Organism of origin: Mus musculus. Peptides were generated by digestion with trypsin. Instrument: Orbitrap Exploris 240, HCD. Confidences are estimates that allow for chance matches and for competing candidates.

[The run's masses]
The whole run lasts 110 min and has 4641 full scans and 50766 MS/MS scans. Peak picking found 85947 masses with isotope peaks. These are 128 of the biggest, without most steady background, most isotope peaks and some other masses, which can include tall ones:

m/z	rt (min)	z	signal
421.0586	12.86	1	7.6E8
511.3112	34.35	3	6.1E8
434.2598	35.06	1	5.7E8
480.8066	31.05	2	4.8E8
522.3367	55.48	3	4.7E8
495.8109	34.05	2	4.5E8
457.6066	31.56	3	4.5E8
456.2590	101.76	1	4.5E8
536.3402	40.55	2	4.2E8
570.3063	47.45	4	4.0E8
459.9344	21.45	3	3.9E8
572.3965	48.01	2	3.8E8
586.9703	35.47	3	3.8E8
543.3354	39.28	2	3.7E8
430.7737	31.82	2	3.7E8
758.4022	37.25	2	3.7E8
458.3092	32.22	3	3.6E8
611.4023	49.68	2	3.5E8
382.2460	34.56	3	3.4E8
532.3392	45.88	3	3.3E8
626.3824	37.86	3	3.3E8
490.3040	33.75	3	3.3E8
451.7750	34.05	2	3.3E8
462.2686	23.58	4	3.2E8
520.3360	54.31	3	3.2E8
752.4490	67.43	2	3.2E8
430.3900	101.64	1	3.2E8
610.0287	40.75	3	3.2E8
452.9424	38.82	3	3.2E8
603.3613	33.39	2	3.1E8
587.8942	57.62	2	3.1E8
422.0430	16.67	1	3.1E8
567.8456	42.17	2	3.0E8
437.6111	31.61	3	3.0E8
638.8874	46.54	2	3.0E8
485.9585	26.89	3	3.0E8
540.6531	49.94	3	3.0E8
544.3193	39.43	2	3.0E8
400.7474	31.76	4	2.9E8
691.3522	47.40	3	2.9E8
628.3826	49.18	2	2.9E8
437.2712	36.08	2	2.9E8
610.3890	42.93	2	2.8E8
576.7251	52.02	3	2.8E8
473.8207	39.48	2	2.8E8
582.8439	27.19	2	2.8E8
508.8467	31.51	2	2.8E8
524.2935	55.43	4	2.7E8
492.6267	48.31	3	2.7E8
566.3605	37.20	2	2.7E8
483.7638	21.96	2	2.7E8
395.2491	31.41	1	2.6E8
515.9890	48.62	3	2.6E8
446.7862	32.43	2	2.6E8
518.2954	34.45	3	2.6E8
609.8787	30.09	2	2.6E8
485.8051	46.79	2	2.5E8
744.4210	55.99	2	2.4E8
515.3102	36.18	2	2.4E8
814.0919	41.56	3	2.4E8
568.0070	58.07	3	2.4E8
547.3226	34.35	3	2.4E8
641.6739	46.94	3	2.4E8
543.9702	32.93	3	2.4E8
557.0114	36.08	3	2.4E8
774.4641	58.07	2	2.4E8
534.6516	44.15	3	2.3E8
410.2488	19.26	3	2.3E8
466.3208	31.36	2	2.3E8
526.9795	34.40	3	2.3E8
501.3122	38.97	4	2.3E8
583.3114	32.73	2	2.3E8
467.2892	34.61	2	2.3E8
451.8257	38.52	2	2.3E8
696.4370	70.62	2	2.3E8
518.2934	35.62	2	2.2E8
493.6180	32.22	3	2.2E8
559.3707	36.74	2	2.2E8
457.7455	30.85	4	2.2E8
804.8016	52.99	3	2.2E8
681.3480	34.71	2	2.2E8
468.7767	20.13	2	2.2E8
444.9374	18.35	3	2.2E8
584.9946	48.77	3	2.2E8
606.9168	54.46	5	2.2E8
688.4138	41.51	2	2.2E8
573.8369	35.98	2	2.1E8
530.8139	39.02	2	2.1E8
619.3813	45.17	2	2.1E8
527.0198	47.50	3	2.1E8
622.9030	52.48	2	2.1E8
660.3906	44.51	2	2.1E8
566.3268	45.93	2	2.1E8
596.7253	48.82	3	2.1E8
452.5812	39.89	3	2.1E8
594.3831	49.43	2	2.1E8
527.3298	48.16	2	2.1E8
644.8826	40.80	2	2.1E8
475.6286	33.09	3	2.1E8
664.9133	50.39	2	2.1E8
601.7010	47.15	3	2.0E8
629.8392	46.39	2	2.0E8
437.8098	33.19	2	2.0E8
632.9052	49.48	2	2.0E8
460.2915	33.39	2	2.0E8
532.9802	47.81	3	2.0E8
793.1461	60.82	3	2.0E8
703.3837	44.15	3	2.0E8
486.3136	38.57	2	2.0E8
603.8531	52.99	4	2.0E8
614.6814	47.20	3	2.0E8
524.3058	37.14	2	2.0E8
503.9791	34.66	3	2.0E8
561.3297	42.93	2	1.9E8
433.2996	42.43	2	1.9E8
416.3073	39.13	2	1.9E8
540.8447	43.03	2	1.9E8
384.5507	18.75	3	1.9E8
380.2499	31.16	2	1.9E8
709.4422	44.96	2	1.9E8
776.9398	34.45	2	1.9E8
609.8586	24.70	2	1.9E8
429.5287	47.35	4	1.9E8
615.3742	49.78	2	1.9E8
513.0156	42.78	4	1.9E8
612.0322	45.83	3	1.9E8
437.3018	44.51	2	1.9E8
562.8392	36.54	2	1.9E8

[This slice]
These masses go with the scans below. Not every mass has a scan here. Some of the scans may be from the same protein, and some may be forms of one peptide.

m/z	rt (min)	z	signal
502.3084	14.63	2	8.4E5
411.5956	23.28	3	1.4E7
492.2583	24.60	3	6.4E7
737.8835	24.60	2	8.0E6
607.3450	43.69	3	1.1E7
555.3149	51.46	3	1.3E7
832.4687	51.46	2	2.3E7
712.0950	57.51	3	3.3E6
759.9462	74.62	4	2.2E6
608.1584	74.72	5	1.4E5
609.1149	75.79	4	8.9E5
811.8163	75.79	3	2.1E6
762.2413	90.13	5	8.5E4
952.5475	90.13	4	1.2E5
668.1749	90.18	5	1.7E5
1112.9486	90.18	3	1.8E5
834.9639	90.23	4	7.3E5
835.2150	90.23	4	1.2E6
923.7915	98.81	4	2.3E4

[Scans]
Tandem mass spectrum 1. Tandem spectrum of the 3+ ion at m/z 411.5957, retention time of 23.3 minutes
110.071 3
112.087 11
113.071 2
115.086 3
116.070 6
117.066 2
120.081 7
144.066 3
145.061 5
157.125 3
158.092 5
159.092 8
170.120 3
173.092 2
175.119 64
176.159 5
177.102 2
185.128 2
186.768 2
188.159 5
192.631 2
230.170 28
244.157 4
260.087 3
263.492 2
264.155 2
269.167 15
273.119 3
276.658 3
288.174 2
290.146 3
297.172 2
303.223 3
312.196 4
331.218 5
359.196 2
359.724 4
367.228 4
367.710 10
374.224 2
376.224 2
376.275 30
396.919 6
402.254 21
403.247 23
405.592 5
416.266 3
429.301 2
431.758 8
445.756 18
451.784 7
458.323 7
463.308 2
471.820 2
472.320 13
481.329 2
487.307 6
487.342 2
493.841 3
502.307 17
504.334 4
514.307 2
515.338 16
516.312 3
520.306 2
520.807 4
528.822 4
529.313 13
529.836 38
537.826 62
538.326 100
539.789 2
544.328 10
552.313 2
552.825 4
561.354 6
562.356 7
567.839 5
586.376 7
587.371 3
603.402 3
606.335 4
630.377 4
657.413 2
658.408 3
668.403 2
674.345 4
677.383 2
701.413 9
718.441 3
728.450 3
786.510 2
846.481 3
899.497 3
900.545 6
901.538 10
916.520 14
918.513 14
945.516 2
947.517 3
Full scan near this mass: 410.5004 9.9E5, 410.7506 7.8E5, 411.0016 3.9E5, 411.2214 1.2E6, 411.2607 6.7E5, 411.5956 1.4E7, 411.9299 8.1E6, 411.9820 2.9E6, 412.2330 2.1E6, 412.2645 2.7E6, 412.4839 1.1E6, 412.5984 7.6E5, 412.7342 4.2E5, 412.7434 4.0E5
Interpretation: [+229.1629]-TALAK[+229.1629]DR
Conf.: very high, 99%
Fragment ions: {"y1 +R": 175.119, "y2 +D": 290.146, "y4 +AK[+229.1629]": 718.441, "y4^2": 359.724, "y5^2 +L": 416.266, "y6^2 +A": 451.784, "b1 +[+229.1629]-T": 331.218, "b2 +A": 402.254, "b3 +L": 515.338, "b4 +A": 586.376, "b5^2 +K[+229.1629]": 472.320, "b6^2 +D": 529.836, "y1-NH3": 158.092, "y2-NH3": 273.119, "y3-NH3": 630.377, "y4-NH3": 701.413, "a1": 303.223, "a3": 487.342, "p-H2O^3": 405.592, "int(AK[+229.1629]D)": 544.328, "int(LAK[+229.1629]D)": 657.413, "R-NH3 immonium": 112.087, "whole tag": 230.170}

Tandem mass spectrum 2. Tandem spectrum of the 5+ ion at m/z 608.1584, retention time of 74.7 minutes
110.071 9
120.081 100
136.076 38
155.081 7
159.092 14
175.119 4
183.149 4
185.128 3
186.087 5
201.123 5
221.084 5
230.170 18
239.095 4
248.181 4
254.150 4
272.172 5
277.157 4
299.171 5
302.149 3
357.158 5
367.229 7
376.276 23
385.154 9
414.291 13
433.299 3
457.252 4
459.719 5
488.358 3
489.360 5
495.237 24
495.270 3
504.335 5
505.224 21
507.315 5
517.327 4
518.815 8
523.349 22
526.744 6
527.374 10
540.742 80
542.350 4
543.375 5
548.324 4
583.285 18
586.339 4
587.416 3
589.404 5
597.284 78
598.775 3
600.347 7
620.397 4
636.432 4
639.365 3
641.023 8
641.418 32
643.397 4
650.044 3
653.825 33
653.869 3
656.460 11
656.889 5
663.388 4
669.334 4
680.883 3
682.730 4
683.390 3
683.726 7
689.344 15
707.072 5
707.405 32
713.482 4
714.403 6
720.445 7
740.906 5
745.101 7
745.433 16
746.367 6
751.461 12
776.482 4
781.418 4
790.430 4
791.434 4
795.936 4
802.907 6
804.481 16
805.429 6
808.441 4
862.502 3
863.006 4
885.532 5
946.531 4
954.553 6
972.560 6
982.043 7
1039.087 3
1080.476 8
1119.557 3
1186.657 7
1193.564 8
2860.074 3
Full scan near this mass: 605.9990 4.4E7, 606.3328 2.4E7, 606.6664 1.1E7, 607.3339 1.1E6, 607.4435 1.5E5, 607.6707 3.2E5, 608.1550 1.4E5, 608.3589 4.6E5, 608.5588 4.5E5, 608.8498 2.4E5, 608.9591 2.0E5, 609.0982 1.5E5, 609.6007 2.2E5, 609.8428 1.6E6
Interpretation: [+229.1629]-AILNYIATK[+229.1629]YDLYGK[+229.1629]DMK[+229.1629]
Conf.: very high, 99%
Fragment ions: {"y1 +K[+229.1629]": 376.276, "y2 +M": 507.315, "y5^2 +GK[+229.1629]D": 518.815, "y6^2 +Y": 600.347, "y7^2 +L": 656.889, "y8^2 +D": 714.403, "y9^2 +Y": 795.936, "y10^3 +K[+229.1629]": 650.044, "y11^3 +T": 683.726, "y12^3 +A": 707.405, "y13^3 +I": 745.101, "b2 +[+229.1629]-AI": 414.291, "b3 +L": 527.374, "b4 +N": 641.418, "b5 +Y": 804.481, "b11^2": 863.006, "a5": 776.482, "Y immonium": 136.076, "whole tag": 230.170, "y13^3 isotope": 745.433}

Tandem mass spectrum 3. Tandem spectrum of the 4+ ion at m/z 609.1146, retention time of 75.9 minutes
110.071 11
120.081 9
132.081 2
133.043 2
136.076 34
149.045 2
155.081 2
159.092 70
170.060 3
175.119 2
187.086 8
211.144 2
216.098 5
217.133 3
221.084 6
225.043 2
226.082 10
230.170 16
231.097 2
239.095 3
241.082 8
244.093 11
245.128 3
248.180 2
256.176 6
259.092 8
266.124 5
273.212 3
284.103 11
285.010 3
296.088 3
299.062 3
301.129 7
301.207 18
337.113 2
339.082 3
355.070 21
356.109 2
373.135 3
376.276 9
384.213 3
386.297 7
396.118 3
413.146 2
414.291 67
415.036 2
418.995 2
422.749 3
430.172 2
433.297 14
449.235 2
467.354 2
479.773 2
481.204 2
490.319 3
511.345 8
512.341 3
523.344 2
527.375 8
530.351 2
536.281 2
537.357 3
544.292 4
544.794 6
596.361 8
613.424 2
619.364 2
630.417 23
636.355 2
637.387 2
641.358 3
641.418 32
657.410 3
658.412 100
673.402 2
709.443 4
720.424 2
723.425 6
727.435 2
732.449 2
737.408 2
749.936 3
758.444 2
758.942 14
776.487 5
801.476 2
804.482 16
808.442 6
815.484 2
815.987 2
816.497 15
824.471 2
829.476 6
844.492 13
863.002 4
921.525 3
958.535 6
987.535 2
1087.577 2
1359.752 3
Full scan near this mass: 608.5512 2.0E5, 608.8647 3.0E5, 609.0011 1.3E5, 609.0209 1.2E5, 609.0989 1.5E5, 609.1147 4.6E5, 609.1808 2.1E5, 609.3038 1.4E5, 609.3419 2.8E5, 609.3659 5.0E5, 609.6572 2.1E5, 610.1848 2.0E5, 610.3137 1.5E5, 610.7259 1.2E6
Against scan 2, this peptide measures about 603.33 Da lighter. Shared peaks include scan 2's b2, b3, b4, b5, b11^2 and y1.
Interpretation: [+229.1629]-AILNYIATK[+229.1629]YDLYGK[+229.1629]
Conf.: very high, 99%
Fragment ions: {"y1 +K[+229.1629]": 376.276, "y2 +G": 433.297, "y3 +Y": 596.361, "y4 +L": 709.443, "y5 +D": 824.471, "y6 +Y": 987.535, "y8^2 +TK[+229.1629]": 723.425, "y9^2 +A": 758.942, "y10^2 +I": 815.484, "y12^3 +NY": 636.355, "b1 +[+229.1629]-A": 301.207, "b2 +I": 414.291, "b3 +L": 527.375, "b4 +N": 641.418, "b5 +Y": 804.482, "b11^2": 863.002, "y9-H2O^2": 749.936, "a1": 273.212, "a2": 386.297, "a4": 613.424, "a5": 776.487, "int(ATK[+229.1629]-H2O)": 512.341, "int(ATK[+229.1629])": 530.351, "int(TK[+229.1629]YD)": 737.408, "Y immonium": 136.076, "whole tag": 230.170, "y10^2 isotope": 815.987}

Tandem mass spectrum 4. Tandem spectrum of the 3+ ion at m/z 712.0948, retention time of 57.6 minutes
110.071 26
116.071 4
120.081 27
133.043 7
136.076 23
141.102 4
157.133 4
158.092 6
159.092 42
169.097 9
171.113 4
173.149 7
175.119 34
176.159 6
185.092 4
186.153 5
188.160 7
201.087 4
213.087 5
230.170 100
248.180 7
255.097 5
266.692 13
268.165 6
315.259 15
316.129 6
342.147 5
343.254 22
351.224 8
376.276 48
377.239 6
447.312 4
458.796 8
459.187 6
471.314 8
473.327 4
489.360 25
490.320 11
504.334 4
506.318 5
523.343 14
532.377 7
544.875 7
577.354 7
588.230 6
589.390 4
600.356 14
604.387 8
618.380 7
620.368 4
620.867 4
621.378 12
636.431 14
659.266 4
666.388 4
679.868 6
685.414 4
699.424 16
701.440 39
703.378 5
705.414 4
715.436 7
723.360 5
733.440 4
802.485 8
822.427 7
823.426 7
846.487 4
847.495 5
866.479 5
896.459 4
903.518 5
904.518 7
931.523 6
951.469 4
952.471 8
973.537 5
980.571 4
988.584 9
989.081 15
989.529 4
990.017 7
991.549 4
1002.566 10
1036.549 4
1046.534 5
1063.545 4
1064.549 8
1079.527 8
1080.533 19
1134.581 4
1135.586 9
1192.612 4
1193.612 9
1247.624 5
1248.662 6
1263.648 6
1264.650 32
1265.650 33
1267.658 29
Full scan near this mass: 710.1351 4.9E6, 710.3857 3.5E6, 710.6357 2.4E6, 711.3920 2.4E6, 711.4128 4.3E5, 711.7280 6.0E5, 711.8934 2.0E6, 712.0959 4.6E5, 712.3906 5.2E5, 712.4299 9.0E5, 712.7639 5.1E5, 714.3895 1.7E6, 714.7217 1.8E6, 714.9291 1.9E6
Interpretation: [+229.1629]-FIQSPEDLEK[+229.1629]LK[+229.1629]
Conf.: high, 90%
Fragment ions: {"y1 +K[+229.1629]": 376.276, "y2 +L": 489.360, "y5^2 +LEK[+229.1629]": 544.875, "y8^2 +PED": 715.436, "b1 +[+229.1629]-F": 377.239, "b2 +I": 490.320, "b3 +Q": 618.380, "b4 +S": 705.414, "b7 +PED": 1046.534, "F immonium": 120.081, "whole tag": 230.170}

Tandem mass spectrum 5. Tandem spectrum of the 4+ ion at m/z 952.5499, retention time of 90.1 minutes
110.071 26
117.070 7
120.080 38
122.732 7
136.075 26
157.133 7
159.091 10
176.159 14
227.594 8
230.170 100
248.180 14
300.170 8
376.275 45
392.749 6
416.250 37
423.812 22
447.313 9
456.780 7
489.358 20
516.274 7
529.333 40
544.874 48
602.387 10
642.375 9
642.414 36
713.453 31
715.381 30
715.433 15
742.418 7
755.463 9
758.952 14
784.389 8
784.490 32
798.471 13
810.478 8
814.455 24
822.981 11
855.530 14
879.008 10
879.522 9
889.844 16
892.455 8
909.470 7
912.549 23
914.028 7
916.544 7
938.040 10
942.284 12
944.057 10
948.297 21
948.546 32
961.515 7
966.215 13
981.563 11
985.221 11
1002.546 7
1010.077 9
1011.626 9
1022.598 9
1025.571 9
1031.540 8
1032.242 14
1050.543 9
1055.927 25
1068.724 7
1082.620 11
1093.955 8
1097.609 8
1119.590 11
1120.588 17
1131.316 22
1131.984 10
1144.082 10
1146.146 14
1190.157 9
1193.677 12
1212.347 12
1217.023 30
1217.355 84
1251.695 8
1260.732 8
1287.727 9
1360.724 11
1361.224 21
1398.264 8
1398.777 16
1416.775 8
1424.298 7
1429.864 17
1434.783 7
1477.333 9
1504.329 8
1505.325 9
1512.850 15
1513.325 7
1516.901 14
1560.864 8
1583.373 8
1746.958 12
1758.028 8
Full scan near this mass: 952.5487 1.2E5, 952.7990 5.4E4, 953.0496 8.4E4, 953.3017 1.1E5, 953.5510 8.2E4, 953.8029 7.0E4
Compared with scan 4, the neutral mass is about 1672.91 Da heavier. The peaks in common include that scan's y1, y2, y5^2 and y8^2.
Interpretation: [+229.1629]-WLLAAAGVEFEEK[+229.1629]FIQSPEDLEK[+229.1629]LK[+229.1629]
Conf.: very high, 99%
Fragment ions: {"y1 +K[+229.1629]": 376.275, "y2 +L": 489.358, "y3^2 +K[+229.1629]": 423.812, "y5^2 +LE": 544.874, "y6^2 +D": 602.387, "y8 +PE": 1429.864, "y8^2": 715.433, "y9 +S": 1516.901, "y9^2": 758.952, "y10^2 +Q": 822.981, "y11 +I": 1758.028, "y11^2": 879.522, "y15^2": 1260.732, "y16^3 +F": 889.844, "y17^2 +E": 1398.777, "y21^3": 1032.242, "y22^2 +A": 1583.373, "y22^3": 1055.927, "y24^3 +LL": 1131.316, "b1 +[+229.1629]-W": 416.250, "b2 +L": 529.333, "b3 +L": 642.414, "b4 +A": 713.453, "b5 +A": 784.490, "b6 +A": 855.530, "b7 +G": 912.549, "b8 +V": 1011.626, "b10 +EF": 1287.727, "b11 +E": 1416.775, "b14^2 +EK[+229.1629]F": 1025.571, "b16^2 +IQ": 1146.146, "y12-H2O^2": 944.057, "p-NH3^4": 948.297, "F immonium": 120.080, "W immonium": 159.091, "whole tag": 230.170, "p-NH3^4 isotope": 948.546}

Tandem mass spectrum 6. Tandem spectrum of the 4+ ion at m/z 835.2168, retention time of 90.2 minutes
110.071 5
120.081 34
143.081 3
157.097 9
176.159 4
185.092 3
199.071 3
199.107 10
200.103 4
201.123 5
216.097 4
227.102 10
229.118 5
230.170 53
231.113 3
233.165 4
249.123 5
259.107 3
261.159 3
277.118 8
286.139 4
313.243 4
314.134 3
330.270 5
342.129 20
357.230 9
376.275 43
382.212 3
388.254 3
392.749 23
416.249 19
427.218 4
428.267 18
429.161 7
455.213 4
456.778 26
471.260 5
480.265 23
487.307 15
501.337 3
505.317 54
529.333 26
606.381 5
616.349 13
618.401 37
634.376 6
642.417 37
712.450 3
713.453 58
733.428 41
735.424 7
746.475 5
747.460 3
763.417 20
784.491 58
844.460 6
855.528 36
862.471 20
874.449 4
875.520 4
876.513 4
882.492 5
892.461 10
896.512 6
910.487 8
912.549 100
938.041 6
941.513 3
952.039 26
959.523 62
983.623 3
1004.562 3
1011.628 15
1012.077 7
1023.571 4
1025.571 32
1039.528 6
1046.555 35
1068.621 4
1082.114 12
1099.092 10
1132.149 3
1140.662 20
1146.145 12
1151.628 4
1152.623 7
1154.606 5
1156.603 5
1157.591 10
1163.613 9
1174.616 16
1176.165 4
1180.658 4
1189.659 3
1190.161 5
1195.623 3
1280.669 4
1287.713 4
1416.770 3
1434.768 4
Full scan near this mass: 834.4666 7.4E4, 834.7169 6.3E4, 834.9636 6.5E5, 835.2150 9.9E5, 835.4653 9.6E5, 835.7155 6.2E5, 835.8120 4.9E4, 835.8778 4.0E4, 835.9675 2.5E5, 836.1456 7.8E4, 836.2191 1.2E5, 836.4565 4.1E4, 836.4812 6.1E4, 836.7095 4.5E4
Interpretation: [+229.1629]-WLLAAAGVEFEEK[+229.1629]FIQSPEDLEK[+229.1629] at M+1
Conf.: very high, 99%
Fragment ions: {"y1 +K[+229.1629]": 376.275, "y2 +E": 505.317, "y3 +L": 618.401, "y4 +D": 733.428, "y5 +E": 862.471, "y6 +P": 959.523, "y6^2": 480.265, "y7 +S": 1046.555, "y8 +Q": 1174.616, "y10 +FI": 1434.768, "y11^2 +K[+229.1629]": 896.512, "y14^2 +FEE": 1099.092, "y15^2 +E": 1163.613, "b1 +[+229.1629]-W": 416.249, "b2 +L": 529.333, "b3 +L": 642.417, "b4 +A": 713.453, "b5 +A": 784.491, "b6 +A": 855.528, "b7 +G": 912.549, "b9 +VE": 1140.662, "b11 +FE": 1416.770, "b13^2 +EK[+229.1629]": 952.039, "b14^2 +F": 1025.571, "b15^2 +I": 1082.114, "b16^2 +Q": 1146.145, "b17^2 +S": 1189.659, "y2-H2O": 487.307, "y5-H2O": 844.460, "y6-H2O": 941.513, "y6-H2O^2": 471.260, "y8-H2O": 1156.603, "y8-NH3": 1157.591, "y15-H2O^2": 1154.606, "b17-H2O^2": 1180.658, "a1": 388.254, "a2": 501.337, "int(AA)": 143.081, "int(GV)": 157.097, "int(SP)": 185.092, "int(PE-CO)": 199.107, "int(AAG)": 200.103, "int(VE-CO)": 201.123, "int(QS)": 216.097, "int(PE)": 227.102, "int(VE)": 229.118, "int(FI-CO)": 233.165, "int(EF-CO)": 249.123, "int(EF-H2O)": 259.107, "int(FI)": 261.159, "int(EF)": 277.118, "int(GVE)": 286.139, "int(SPE)": 314.134, "int(PED)": 342.129, "int(SPED)": 429.161, "int(PEDL)": 455.213, "int(EEK[+229.1629])": 616.349, "int(EK[+229.1629]F)": 634.376, "int(K[+229.1629]FIQ)": 746.475, "int(EK[+229.1629]FI)": 747.460, "int(FEEK[+229.1629])": 763.417, "F immonium": 120.081, "whole tag": 230.170, "b17^2 isotope": 1190.161}

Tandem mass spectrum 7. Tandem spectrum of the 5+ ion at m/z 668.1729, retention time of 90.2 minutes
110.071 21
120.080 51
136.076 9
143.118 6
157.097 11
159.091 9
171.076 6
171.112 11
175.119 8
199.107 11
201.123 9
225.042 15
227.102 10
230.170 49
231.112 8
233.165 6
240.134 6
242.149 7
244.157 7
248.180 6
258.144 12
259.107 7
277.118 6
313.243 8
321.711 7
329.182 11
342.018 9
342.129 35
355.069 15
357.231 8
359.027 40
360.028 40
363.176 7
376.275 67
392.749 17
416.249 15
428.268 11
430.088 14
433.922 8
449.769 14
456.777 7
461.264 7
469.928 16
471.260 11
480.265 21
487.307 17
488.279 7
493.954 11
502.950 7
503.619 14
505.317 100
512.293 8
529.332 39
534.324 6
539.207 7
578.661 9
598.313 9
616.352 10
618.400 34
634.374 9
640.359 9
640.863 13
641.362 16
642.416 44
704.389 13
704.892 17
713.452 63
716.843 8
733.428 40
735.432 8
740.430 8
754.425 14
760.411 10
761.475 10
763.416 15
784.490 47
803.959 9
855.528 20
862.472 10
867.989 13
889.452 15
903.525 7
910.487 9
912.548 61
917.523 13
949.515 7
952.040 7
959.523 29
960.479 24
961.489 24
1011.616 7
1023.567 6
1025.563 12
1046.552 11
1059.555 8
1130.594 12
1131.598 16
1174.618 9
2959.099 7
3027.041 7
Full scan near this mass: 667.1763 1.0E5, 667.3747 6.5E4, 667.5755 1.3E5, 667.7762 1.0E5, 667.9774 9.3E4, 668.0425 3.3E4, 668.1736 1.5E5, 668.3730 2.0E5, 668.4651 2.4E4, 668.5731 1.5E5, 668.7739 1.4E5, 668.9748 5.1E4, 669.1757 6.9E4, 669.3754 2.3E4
Compared with scan 5, this peptide measures about 470.34 Da lighter. Recurring here: that scan's b3, b4, b5, b6, b7, b8, b14^2 and y1. Shifted by that mass, divided by the ion's charge: scan 5's y8 to 959.523 (y6 here), y8^2 to 480.265 (y6^2 here), y9 to 1046.552 (y7 here).
Interpretation: [+229.1629]-WLLAAAGVEFEEK[+229.1629]FIQSPEDLEK[+229.1629]
Conf.: very high, 99%
Fragment ions: {"y1 +K[+229.1629]": 376.275, "y2 +E": 505.317, "y3 +L": 618.400, "y4 +D": 733.428, "y5 +E": 862.472, "y6 +P": 959.523, "y6^2": 480.265, "y7 +S": 1046.552, "y8 +Q": 1174.618, "b1 +[+229.1629]-W": 416.249, "b2 +L": 529.332, "b3 +L": 642.416, "b4 +A": 713.452, "b5 +A": 784.490, "b6 +A": 855.528, "b7 +G": 912.548, "b8 +V": 1011.616, "b13^2": 952.040, "b14^2 +F": 1025.563, "y2-H2O": 487.307, "y2-H2O^2": 244.157, "y6-H2O^2": 471.260, "int(GV)": 157.097, "int(PE-CO)": 199.107, "int(PE)": 227.102, "int(IQ)": 242.149, "int(EF-H2O)": 259.107, "int(EF)": 277.118, "int(IQS)": 329.182, "int(PED)": 342.129, "int(EEK[+229.1629])": 616.352, "int(EK[+229.1629]F)": 634.374, "int(FEEK[+229.1629])": 763.416, "F immonium": 120.080, "W immonium": 159.091, "whole tag": 230.170}
Looks chimeric with: [+229.1629]-IYLAAHFPHQVVAGVLSGIAVAETFSHIR (5+, m/z 667.37): y1 175.119, y4 512.293, y6 760.411, b5 761.475, y7 889.452, y9 1059.555, y10 1130.594

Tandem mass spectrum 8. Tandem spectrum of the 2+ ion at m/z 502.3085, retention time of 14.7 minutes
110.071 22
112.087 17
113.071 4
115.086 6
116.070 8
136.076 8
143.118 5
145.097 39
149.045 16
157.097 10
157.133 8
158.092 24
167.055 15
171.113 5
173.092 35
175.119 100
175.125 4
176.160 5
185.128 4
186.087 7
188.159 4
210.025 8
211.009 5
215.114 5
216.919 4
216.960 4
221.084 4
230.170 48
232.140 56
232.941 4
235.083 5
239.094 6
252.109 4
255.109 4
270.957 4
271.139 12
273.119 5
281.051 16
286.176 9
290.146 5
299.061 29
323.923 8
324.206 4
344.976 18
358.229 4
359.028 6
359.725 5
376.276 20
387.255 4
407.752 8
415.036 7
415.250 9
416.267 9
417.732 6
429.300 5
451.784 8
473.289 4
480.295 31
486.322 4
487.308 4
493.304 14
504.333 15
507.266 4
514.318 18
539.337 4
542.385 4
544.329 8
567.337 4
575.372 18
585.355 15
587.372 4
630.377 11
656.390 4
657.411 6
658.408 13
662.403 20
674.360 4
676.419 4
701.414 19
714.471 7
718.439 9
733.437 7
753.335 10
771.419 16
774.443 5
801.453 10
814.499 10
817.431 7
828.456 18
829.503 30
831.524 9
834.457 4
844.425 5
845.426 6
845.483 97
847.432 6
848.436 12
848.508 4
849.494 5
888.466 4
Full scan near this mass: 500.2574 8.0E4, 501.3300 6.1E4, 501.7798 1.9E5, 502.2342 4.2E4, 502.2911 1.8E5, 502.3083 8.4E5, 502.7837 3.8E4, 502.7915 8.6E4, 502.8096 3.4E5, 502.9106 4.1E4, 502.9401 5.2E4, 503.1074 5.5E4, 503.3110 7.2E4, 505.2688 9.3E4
Against scan 1, this peptide measures about 229.16 Da lighter. The peaks in common include scan 1's y1, y2, y4, y4^2, y5^2 and y6^2. Moved by the same mass, divided by the ion's charge: scan 1's b2 to 173.092, b3 to 286.176, b6^2 to 415.250.
Interpretation: TALAK[+229.1629]DR
Conf.: high, 85%
Fragment ions: {"y1 +R": 175.119, "y2 +D": 290.146, "y4 +AK[+229.1629]": 718.439, "y4^2": 359.725, "y5 +L": 831.524, "y5^2": 416.267, "y6^2 +A": 451.784, "b2 +TA": 173.092, "b3 +L": 286.176, "b5 +AK[+229.1629]": 714.471, "b6 +D": 829.503, "b6^2": 415.250, "y1-NH3": 158.092, "y2-NH3": 273.119, "y3-NH3": 630.377, "y4-NH3": 701.414, "y5-NH3": 814.499, "y5-NH3^2": 407.752, "a2": 145.097, "p-H2O^2": 493.304, "int(LAK[+229.1629])": 542.385, "int(AK[+229.1629]D)": 544.329, "int(LAK[+229.1629]D)": 657.411, "R-NH3 immonium": 112.087, "whole tag": 230.170}

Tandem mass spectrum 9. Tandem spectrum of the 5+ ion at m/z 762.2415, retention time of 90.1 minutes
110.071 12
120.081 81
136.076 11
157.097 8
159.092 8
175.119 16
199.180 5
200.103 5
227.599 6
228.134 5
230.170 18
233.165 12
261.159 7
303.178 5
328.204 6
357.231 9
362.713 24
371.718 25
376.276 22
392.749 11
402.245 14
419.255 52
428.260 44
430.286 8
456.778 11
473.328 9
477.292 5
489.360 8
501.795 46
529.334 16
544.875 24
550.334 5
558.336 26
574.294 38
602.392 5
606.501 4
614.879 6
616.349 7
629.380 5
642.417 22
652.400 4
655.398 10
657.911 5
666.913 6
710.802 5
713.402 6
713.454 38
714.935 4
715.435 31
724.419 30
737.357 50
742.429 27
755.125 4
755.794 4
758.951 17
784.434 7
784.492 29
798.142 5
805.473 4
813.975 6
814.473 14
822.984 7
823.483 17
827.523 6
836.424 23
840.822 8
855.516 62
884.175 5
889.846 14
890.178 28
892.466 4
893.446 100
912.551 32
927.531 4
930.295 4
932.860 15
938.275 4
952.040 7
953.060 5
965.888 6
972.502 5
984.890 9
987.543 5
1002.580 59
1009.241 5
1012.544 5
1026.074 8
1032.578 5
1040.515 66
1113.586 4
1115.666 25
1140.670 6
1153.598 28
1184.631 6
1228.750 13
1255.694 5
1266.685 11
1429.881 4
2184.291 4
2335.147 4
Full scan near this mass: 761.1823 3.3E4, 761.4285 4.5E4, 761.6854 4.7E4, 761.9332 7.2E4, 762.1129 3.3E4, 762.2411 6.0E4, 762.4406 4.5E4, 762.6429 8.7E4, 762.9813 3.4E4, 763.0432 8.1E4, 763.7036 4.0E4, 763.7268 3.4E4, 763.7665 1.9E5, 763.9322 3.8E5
The same neutral mass as scan 5, at another charge and at about the same time. The peaks in common include that scan's y2, y5^2, y6^2, y8, y8^2, y9^2, y10^2 and y16^3.
Interpretation: [+229.1629]-WLLAAAGVEFEEK[+229.1629]FIQSPEDLEK[+229.1629]LK[+229.1629]
Conf.: very high, 99%
Fragment ions: {"y1 +K[+229.1629]": 376.276, "y2 +L": 489.360, "y5^2 +LEK[+229.1629]": 544.875, "y6^2 +D": 602.392, "y7^2 +E": 666.913, "y8 +P": 1429.881, "y8^2": 715.435, "y8^3": 477.292, "y9^2 +S": 758.951, "y10^2 +Q": 822.984, "y12^2 +FI": 953.060, "y15^3 +EEK[+229.1629]": 840.822, "y16^3 +F": 889.846, "y17^3 +E": 932.860, "y18^3 +V": 965.888, "y19^3 +G": 984.890, "b2 +[+229.1629]-WL": 529.334, "b3 +L": 642.417, "b4 +A": 713.454, "b5 +A": 784.492, "b7 +AG": 912.551, "b9 +VE": 1140.670, "b13^2": 952.040, "y7-H2O^2": 657.911, "y10-H2O^2": 813.975, "y10-NH3^2": 814.473, "int(AAG)": 200.103, "int(AGV)": 228.134, "int(EEK[+229.1629])": 616.349, "F immonium": 120.081, "W immonium": 159.092, "whole tag": 230.170, "y16^3 isotope": 890.178}

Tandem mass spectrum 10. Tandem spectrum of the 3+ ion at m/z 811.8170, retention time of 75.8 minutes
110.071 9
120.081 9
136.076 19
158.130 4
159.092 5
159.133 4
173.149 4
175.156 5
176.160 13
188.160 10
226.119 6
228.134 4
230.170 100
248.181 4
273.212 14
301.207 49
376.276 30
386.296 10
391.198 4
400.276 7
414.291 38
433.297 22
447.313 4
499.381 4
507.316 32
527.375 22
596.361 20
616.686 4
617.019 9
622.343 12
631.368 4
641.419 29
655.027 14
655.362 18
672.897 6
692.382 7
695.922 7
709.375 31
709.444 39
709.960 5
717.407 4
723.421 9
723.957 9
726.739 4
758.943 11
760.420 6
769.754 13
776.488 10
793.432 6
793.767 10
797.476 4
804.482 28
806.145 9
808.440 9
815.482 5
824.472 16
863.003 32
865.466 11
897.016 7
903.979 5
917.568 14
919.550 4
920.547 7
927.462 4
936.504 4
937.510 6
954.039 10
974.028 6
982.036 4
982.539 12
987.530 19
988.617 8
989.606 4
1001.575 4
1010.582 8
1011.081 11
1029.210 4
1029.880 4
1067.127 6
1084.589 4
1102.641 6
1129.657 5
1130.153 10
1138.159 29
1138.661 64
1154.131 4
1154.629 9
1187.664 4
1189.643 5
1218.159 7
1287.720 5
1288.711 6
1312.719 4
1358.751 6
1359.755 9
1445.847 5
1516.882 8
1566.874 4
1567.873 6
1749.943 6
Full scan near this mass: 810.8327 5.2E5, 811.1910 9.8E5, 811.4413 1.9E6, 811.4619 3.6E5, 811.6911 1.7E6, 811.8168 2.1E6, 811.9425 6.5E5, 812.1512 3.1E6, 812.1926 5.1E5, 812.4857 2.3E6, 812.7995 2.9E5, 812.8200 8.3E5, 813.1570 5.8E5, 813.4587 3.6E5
Same neutral mass as scan 3, in a different charge state and at about the same time. Shared peaks include that scan's y2, y3, y4, y5, y6, y8^2, y9^2 and y10^2.
Interpretation: [+229.1629]-AILNYIATK[+229.1629]YDLYGK[+229.1629]
Conf.: very high, 99%
Fragment ions: {"y1 +K[+229.1629]": 376.276, "y2 +G": 433.297, "y3 +Y": 596.361, "y4 +L": 709.444, "y5 +D": 824.472, "y6 +Y": 987.530, "y7^2 +K[+229.1629]": 672.897, "y8 +T": 1445.847, "y8^2": 723.421, "y9 +A": 1516.882, "y9^2": 758.943, "y10^2 +I": 815.482, "y11^2 +Y": 897.016, "y12^2 +N": 954.039, "y13^2 +L": 1010.582, "y14^2 +I": 1067.127, "b1 +[+229.1629]-A": 301.207, "b2 +I": 414.291, "b3 +L": 527.375, "b4 +N": 641.419, "b5 +Y": 804.482, "b6 +I": 917.568, "b9^2 +ATK[+229.1629]": 723.957, "b11^2 +YD": 863.003, "b12^2 +L": 919.550, "y13-H2O^2": 1001.575, "a1": 273.212, "a2": 386.296, "a3": 499.381, "a5": 776.488, "p-NH3^3": 806.145, "int(LN)": 228.134, "int(LNY)": 391.198, "Y immonium": 136.076, "whole tag": 230.170, "y13^2 isotope": 1011.081}
Looks chimeric with: [+229.1629]-AVYELLK[+229.1629]DRWDDLTEAGVSDMK[+229.1629] (4+, m/z 811.19): b2 400.276, y2 507.316, y3 622.343, b4 692.382, y4 709.375, y5 808.440, y6 865.466, y7 936.504

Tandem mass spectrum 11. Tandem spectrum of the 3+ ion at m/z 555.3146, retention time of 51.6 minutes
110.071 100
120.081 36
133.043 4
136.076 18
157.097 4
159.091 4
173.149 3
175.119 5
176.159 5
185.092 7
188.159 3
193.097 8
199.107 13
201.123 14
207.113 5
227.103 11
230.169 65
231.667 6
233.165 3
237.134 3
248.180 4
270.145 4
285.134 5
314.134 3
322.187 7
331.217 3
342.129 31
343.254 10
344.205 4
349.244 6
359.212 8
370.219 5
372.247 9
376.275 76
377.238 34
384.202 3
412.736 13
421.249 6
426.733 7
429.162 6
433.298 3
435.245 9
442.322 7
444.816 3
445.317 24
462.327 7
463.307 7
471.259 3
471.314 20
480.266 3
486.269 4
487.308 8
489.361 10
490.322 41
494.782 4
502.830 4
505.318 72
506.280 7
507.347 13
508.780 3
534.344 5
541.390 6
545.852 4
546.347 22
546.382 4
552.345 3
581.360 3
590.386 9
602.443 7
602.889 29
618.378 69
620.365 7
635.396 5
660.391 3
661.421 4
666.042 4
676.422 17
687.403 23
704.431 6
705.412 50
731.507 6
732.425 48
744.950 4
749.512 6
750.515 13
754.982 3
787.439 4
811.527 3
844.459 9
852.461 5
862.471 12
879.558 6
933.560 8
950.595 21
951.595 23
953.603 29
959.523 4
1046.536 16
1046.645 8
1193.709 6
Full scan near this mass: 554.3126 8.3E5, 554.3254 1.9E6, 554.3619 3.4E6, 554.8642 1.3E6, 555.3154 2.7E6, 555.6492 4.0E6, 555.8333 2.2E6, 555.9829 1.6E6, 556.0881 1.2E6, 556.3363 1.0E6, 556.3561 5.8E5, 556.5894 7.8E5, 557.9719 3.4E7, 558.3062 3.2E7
Compared with scan 4, the neutral mass is about 470.34 Da lighter. Shared peaks include scan 4's b1, b2, b3, b4, b7 and y1. Moved by the same mass, divided by the ion's charge: scan 4's y8^2 to 480.266 (y6^2 here).
Interpretation: [+229.1629]-FIQSPEDLEK[+229.1629]
Conf.: very high, 99%
Fragment ions: {"y1 +K[+229.1629]": 376.275, "y2 +E": 505.318, "y5 +EDL": 862.471, "y6 +P": 959.523, "y6^2": 480.266, "b1 +[+229.1629]-F": 377.238, "b2 +I": 490.322, "b3 +Q": 618.378, "b4 +S": 705.412, "b7 +PED": 1046.536, "y2-H2O": 487.308, "y5-H2O": 844.459, "y6-H2O^2": 471.259, "b4-H2O": 687.403, "a1": 349.244, "a2": 462.327, "a3": 590.386, "int(SPE)": 314.134, "int(PED)": 342.129, "int(SPED)": 429.162, "F immonium": 120.081, "whole tag": 230.169}

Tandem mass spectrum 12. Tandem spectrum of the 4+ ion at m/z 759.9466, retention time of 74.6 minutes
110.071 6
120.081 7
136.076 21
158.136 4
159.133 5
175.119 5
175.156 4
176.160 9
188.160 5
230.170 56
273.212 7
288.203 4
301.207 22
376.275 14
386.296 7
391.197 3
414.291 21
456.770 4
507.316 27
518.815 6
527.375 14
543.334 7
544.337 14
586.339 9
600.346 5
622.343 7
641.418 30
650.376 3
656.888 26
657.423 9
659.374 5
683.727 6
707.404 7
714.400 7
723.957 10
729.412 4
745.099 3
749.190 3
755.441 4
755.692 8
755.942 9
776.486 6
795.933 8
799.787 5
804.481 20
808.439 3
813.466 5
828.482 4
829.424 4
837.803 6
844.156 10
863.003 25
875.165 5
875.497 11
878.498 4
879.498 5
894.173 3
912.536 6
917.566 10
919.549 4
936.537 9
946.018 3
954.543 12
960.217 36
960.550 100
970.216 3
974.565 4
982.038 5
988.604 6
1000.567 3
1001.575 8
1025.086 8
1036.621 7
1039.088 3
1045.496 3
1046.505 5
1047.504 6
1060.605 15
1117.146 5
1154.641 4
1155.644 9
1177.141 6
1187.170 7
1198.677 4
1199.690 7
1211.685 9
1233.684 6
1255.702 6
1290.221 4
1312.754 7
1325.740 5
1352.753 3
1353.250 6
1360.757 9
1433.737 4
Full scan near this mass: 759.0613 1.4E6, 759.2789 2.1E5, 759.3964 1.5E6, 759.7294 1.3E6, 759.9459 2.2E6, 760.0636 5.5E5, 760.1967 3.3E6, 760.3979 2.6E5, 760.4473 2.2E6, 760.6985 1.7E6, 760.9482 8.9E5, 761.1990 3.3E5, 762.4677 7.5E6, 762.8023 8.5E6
The same neutral mass as scan 2, in a different charge state and at about the same time. Recurring here: that scan's y5^2, y6^2, y7^2, y8^2, y9^2, y11^3, y12^3 and y13^3.
Interpretation: [+229.1629]-AILNYIATK[+229.1629]YDLYGK[+229.1629]DMK[+229.1629]
Conf.: very high, 99%
Fragment ions: {"y1 +K[+229.1629]": 376.275, "y2 +M": 507.316, "y3 +D": 622.343, "y5 +GK[+229.1629]": 1036.621, "y5^2": 518.815, "y6 +Y": 1199.690, "y6^2": 600.346, "y7^2 +L": 656.888, "y8^2 +D": 714.400, "y9^2 +Y": 795.933, "y10^2 +K[+229.1629]": 974.565, "y11^2 +T": 1025.086, "y11^3": 683.727, "y12^2 +A": 1060.605, "y12^3": 707.404, "y13^2 +I": 1117.146, "y13^3": 745.099, "y14^2 +Y": 1198.677, "y15^2 +N": 1255.702, "y16^3 +L": 875.165, "b1 +[+229.1629]-A": 301.207, "b2 +I": 414.291, "b3 +L": 527.375, "b4 +N": 641.418, "b5 +Y": 804.481, "b6 +I": 917.566, "b7 +A": 988.604, "b9^2 +TK[+229.1629]": 723.957, "b11^2 +YD": 863.003, "b12^2 +L": 919.549, "b16^3": 844.156, "a1": 273.212, "a2": 386.296, "a5": 776.486, "p-H2O^4": 755.441, "p-NH3^4": 755.692, "int(LNY)": 391.197, "Y immonium": 136.076, "whole tag": 230.170, "p-NH3^4 isotope": 755.942, "y16^3 isotope": 875.497}
Looks chimeric with: [+229.1629]-ADAVQDSEMVELVELEIR (3+, m/z 759.06): y1 175.119, y2 288.203, b4 586.339, y5 659.374, b6 829.424, y8 1000.567, b8 1045.496

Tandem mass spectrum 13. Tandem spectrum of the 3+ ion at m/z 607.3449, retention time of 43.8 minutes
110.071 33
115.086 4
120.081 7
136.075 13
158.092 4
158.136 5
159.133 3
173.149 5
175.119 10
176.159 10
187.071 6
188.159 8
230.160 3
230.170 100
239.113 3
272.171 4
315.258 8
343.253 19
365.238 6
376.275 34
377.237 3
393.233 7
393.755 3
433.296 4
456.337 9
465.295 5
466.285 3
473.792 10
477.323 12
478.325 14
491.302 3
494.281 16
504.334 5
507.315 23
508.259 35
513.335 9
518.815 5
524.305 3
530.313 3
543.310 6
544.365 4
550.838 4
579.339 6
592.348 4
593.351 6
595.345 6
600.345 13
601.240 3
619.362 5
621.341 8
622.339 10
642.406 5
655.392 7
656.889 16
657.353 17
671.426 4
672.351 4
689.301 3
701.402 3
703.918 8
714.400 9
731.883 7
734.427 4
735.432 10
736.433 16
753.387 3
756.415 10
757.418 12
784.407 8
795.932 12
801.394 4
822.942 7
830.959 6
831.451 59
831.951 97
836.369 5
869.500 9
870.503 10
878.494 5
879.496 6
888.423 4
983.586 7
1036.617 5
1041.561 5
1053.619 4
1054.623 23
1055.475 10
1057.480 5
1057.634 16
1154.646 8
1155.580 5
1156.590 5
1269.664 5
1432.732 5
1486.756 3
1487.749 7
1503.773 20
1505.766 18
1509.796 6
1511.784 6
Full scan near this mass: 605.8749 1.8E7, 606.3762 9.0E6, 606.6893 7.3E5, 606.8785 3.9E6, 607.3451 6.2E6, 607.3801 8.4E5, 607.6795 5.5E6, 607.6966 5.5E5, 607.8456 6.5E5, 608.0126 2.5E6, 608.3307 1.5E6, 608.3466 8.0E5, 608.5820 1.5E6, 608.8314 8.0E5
Relative to scan 2, this peptide measures about 1216.74 Da lighter. Recurring here: that scan's y1, y2, y5^2, y6^2, y7^2 and y8^2.
Interpretation: [+229.1629]-YDLYGK[+229.1629]DMK[+229.1629]
Conf.: very high, 99%
Fragment ions: {"y1 +K[+229.1629]": 376.275, "y2 +M": 507.315, "y3 +D": 622.339, "y5 +GK[+229.1629]": 1036.617, "y5^2": 518.815, "y6^2 +Y": 600.345, "y7^2 +L": 656.889, "y8^2 +D": 714.400, "b1 +[+229.1629]-Y": 393.233, "b2 +D": 508.259, "b3 +L": 621.341, "b4 +Y": 784.407, "b7^2 +GK[+229.1629]D": 657.353, "a1": 365.238, "a3": 593.351, "a4": 756.415, "int(GK[+229.1629]D)": 530.313, "Y immonium": 136.075, "whole tag": 230.170}

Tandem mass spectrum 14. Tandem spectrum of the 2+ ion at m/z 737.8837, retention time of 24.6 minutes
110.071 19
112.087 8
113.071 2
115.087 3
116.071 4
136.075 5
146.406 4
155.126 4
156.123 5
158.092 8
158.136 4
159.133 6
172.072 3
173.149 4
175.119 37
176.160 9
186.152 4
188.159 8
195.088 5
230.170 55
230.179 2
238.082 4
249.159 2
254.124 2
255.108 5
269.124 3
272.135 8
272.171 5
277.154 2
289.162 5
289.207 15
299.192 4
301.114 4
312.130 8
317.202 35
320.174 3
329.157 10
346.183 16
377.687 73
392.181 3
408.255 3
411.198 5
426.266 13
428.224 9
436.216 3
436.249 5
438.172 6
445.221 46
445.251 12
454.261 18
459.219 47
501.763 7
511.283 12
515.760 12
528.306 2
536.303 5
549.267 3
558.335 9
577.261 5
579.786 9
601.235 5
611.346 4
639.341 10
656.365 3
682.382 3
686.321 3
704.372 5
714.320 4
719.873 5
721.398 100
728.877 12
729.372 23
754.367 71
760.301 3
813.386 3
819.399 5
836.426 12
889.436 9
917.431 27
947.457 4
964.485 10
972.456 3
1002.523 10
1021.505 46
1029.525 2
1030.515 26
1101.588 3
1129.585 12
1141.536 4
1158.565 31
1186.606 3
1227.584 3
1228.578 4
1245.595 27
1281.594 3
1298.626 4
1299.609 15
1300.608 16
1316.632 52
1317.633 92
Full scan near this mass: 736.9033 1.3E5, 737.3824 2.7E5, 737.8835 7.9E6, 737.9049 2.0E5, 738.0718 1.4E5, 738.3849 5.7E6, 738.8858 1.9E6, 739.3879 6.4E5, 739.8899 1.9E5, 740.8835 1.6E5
Interpretation: [+229.1629]-SHGQDYLVGNR
Conf.: very high, 99%
Fragment ions: {"y1 +R": 175.119, "y2 +N": 289.162, "y3 +G": 346.183, "y4 +V": 445.251, "y5 +L": 558.335, "y6 +Y": 721.398, "y7 +D": 836.426, "y8 +Q": 964.485, "y9 +G": 1021.505, "y10 +H": 1158.565, "y10^2": 579.786, "b1 +[+229.1629]-S": 317.202, "b2 +H": 454.261, "b3 +G": 511.283, "b4 +Q": 639.341, "b5 +D": 754.367, "b5^2": 377.687, "b6 +Y": 917.431, "b6^2": 459.219, "b7 +L": 1030.515, "b7^2": 515.760, "b8 +V": 1129.585, "b9 +G": 1186.606, "y1-NH3": 158.092, "y2-NH3": 272.135, "y3-NH3": 329.157, "y4-NH3": 428.224, "y6-NH3": 704.372, "y7-NH3": 819.399, "y8-NH3": 947.457, "y10-NH3": 1141.536, "b2-H2O": 436.249, "a1": 289.207, "a2": 426.266, "a4": 611.346, "a6": 889.436, "a7": 1002.523, "a8": 1101.588, "p-H2O^2": 728.877, "p-NH3^2": 729.372, "int(GN)": 172.072, "int(HG)": 195.088, "int(YL-CO)": 249.159, "int(YL)": 277.154, "int(GQD)": 301.114, "int(DYL)": 392.181, "int(HGQD)": 438.172, "H immonium": 110.071, "R-NH3 immonium": 112.087, "Y immonium": 136.075, "whole tag": 230.170}

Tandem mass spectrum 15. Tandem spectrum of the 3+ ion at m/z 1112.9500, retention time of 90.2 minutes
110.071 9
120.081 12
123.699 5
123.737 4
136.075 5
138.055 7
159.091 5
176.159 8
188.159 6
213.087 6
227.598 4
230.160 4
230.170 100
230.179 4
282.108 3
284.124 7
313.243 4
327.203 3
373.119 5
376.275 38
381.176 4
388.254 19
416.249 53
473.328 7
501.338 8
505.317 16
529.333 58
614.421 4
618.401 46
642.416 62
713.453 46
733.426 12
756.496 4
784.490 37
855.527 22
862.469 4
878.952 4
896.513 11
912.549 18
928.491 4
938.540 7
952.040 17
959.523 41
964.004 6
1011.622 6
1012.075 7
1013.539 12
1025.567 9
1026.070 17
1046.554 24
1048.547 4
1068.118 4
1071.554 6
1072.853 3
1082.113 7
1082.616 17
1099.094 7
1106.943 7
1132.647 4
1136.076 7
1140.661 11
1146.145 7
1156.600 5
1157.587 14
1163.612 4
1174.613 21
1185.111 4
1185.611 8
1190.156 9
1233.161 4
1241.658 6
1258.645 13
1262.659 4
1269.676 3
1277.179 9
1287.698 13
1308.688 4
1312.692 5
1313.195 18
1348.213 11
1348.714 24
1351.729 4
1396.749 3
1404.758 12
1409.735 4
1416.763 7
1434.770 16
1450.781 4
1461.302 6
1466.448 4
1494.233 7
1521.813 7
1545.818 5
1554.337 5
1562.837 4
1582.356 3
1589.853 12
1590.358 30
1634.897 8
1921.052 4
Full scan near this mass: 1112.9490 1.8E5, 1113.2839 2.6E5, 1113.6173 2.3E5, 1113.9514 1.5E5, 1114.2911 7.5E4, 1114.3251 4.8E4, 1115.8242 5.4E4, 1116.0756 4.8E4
Same neutral mass as scan 7, in a different charge state and at about the same time. Shared peaks include that scan's y1, y2, y3, y4, y5, y6, y7 and y8.
Interpretation: [+229.1629]-WLLAAAGVEFEEK[+229.1629]FIQSPEDLEK[+229.1629]
Conf.: very high, 99%
Fragment ions: {"y1 +K[+229.1629]": 376.275, "y2 +E": 505.317, "y3 +L": 618.401, "y4 +D": 733.426, "y5 +E": 862.469, "y6 +P": 959.523, "y7 +S": 1046.554, "y8 +Q": 1174.613, "y9 +I": 1287.698, "y10 +F": 1434.770, "y11^2 +K[+229.1629]": 896.513, "y12 +E": 1921.052, "y14^2 +FE": 1099.094, "y15^2 +E": 1163.612, "y17^2 +GV": 1241.658, "y18^2 +A": 1277.179, "y19^2 +A": 1312.692, "y20^2 +A": 1348.213, "y21^2 +L": 1404.758, "y22^2 +L": 1461.302, "b1 +[+229.1629]-W": 416.249, "b2 +L": 529.333, "b3 +L": 642.416, "b4 +A": 713.453, "b5 +A": 784.490, "b6 +A": 855.527, "b7 +G": 912.549, "b8 +V": 1011.622, "b9 +E": 1140.661, "b11 +FE": 1416.763, "b12 +E": 1545.818, "b13^2 +K[+229.1629]": 952.040, "b14^2 +F": 1025.567, "b15^2 +I": 1082.113, "b16^2 +Q": 1146.145, "y8-H2O": 1156.600, "y8-NH3": 1157.587, "y9-H2O": 1269.676, "a1": 388.254, "a2": 501.338, "a3": 614.421, "a5": 756.496, "p-H2O^3": 1106.943, "int(LAAA)": 327.203, "F immonium": 120.081, "W immonium": 159.091, "whole tag": 230.170, "b14^2 isotope": 1026.070, "b15^2 isotope": 1082.616, "y20^2 isotope": 1348.714}

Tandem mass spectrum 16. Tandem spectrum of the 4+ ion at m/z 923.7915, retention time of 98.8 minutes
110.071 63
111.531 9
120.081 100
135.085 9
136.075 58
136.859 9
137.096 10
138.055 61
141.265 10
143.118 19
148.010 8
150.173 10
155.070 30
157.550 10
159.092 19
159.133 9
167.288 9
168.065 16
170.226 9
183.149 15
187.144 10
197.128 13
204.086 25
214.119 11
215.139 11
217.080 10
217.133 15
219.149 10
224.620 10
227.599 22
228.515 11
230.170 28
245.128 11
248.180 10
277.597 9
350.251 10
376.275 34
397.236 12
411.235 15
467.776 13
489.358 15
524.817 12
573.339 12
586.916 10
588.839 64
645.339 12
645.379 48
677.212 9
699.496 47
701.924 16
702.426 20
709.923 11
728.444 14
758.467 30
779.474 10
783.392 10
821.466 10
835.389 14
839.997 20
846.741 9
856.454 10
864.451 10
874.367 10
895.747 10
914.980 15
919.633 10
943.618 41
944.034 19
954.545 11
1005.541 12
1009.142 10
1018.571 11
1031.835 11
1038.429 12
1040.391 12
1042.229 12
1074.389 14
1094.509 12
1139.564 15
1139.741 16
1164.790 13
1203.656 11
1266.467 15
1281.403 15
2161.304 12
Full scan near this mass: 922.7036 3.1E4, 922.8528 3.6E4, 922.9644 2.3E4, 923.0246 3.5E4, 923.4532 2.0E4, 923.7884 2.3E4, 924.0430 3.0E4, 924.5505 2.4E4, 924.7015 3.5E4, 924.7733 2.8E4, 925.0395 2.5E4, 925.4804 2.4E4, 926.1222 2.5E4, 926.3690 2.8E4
Interpretation: LTRVDVHLLELLLYVEELDASLLTPFPLLK[+229.1629]
Conf.: high, 90%
Fragment ions: {"y1 +K[+229.1629]": 376.275, "y2 +L": 489.358, "y4 +PL": 699.496, "y4^2": 350.251, "y6 +PF": 943.618, "b2 +LT": 215.139, "b7": 821.466, "b7^2": 411.235, "b8^2 +L": 467.776, "b10^2 +LE": 588.839, "b11^2 +L": 645.379, "b12^2 +L": 701.924, "b13^2 +L": 758.467, "b14^2 +Y": 839.997, "b17^2 +VEE": 1018.571, "y8-H2O": 1139.741, "b2-H2O": 197.128, "a2": 187.144, "int(PF-CO)": 217.133, "int(PF)": 245.128, "H immonium": 110.071, "F immonium": 120.081, "Y immonium": 136.075, "whole tag": 230.170, "b12^2 isotope": 702.426}

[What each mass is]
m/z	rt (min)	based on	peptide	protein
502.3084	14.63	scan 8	TALAK[+229.1629]DR	Gsta2 (or a close relative)
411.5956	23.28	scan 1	[+229.1629]-TALAK[+229.1629]DR	Gsta2 (or a close relative)
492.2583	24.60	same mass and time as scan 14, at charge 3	[+229.1629]-SHGQDYLVGNR	Gsta2 (or a close relative)
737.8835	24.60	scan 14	[+229.1629]-SHGQDYLVGNR	Gsta2 (or a close relative)
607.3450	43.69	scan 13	[+229.1629]-YDLYGK[+229.1629]DMK[+229.1629]	Gsta2 (or a close relative)
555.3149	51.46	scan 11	[+229.1629]-FIQSPEDLEK[+229.1629]	Gsta2 (or a close relative)
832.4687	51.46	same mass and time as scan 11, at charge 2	[+229.1629]-FIQSPEDLEK[+229.1629]	Gsta2 (or a close relative)
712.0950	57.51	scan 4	[+229.1629]-FIQSPEDLEK[+229.1629]LK[+229.1629]	Gsta2 (or a close relative)
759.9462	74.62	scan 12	[+229.1629]-AILNYIATK[+229.1629]YDLYGK[+229.1629]DMK[+229.1629]	Gsta2 (or a close relative)
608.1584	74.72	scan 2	[+229.1629]-AILNYIATK[+229.1629]YDLYGK[+229.1629]DMK[+229.1629]	Gsta2 (or a close relative)
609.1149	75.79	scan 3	[+229.1629]-AILNYIATK[+229.1629]YDLYGK[+229.1629]	Gsta2 (or a close relative)
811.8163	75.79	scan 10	[+229.1629]-AILNYIATK[+229.1629]YDLYGK[+229.1629]	Gsta2 (or a close relative)
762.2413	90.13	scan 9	[+229.1629]-WLLAAAGVEFEEK[+229.1629]FIQSPEDLEK[+229.1629]LK[+229.1629]	Gsta2 (or a close relative)
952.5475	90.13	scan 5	[+229.1629]-WLLAAAGVEFEEK[+229.1629]FIQSPEDLEK[+229.1629]LK[+229.1629]	Gsta2 (or a close relative)
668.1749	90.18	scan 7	[+229.1629]-WLLAAAGVEFEEK[+229.1629]FIQSPEDLEK[+229.1629]	Gsta2 (or a close relative)
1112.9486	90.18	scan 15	[+229.1629]-WLLAAAGVEFEEK[+229.1629]FIQSPEDLEK[+229.1629]	Gsta2 (or a close relative)
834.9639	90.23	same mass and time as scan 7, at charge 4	[+229.1629]-WLLAAAGVEFEEK[+229.1629]FIQSPEDLEK[+229.1629]	Gsta2 (or a close relative)
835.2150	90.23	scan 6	[+229.1629]-WLLAAAGVEFEEK[+229.1629]FIQSPEDLEK[+229.1629] at M+1	Gsta2 (or a close relative)
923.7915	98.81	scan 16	LTRVDVHLLELLLYVEELDASLLTPFPLLK[+229.1629]	Gsta2

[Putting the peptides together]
- Scans 1, 2, 3, 4, 5, 6, 7, 8, 9, 10, 11, 12, 13, 14, 15 and 16: 10 peptides of Glutathione S-transferase A2 (Gsta2, P10648). These scans cover residues 21-45, 70-87, 121-127 and 142-182 of its 222 residues. 9 of the peptides could also come from a close relative.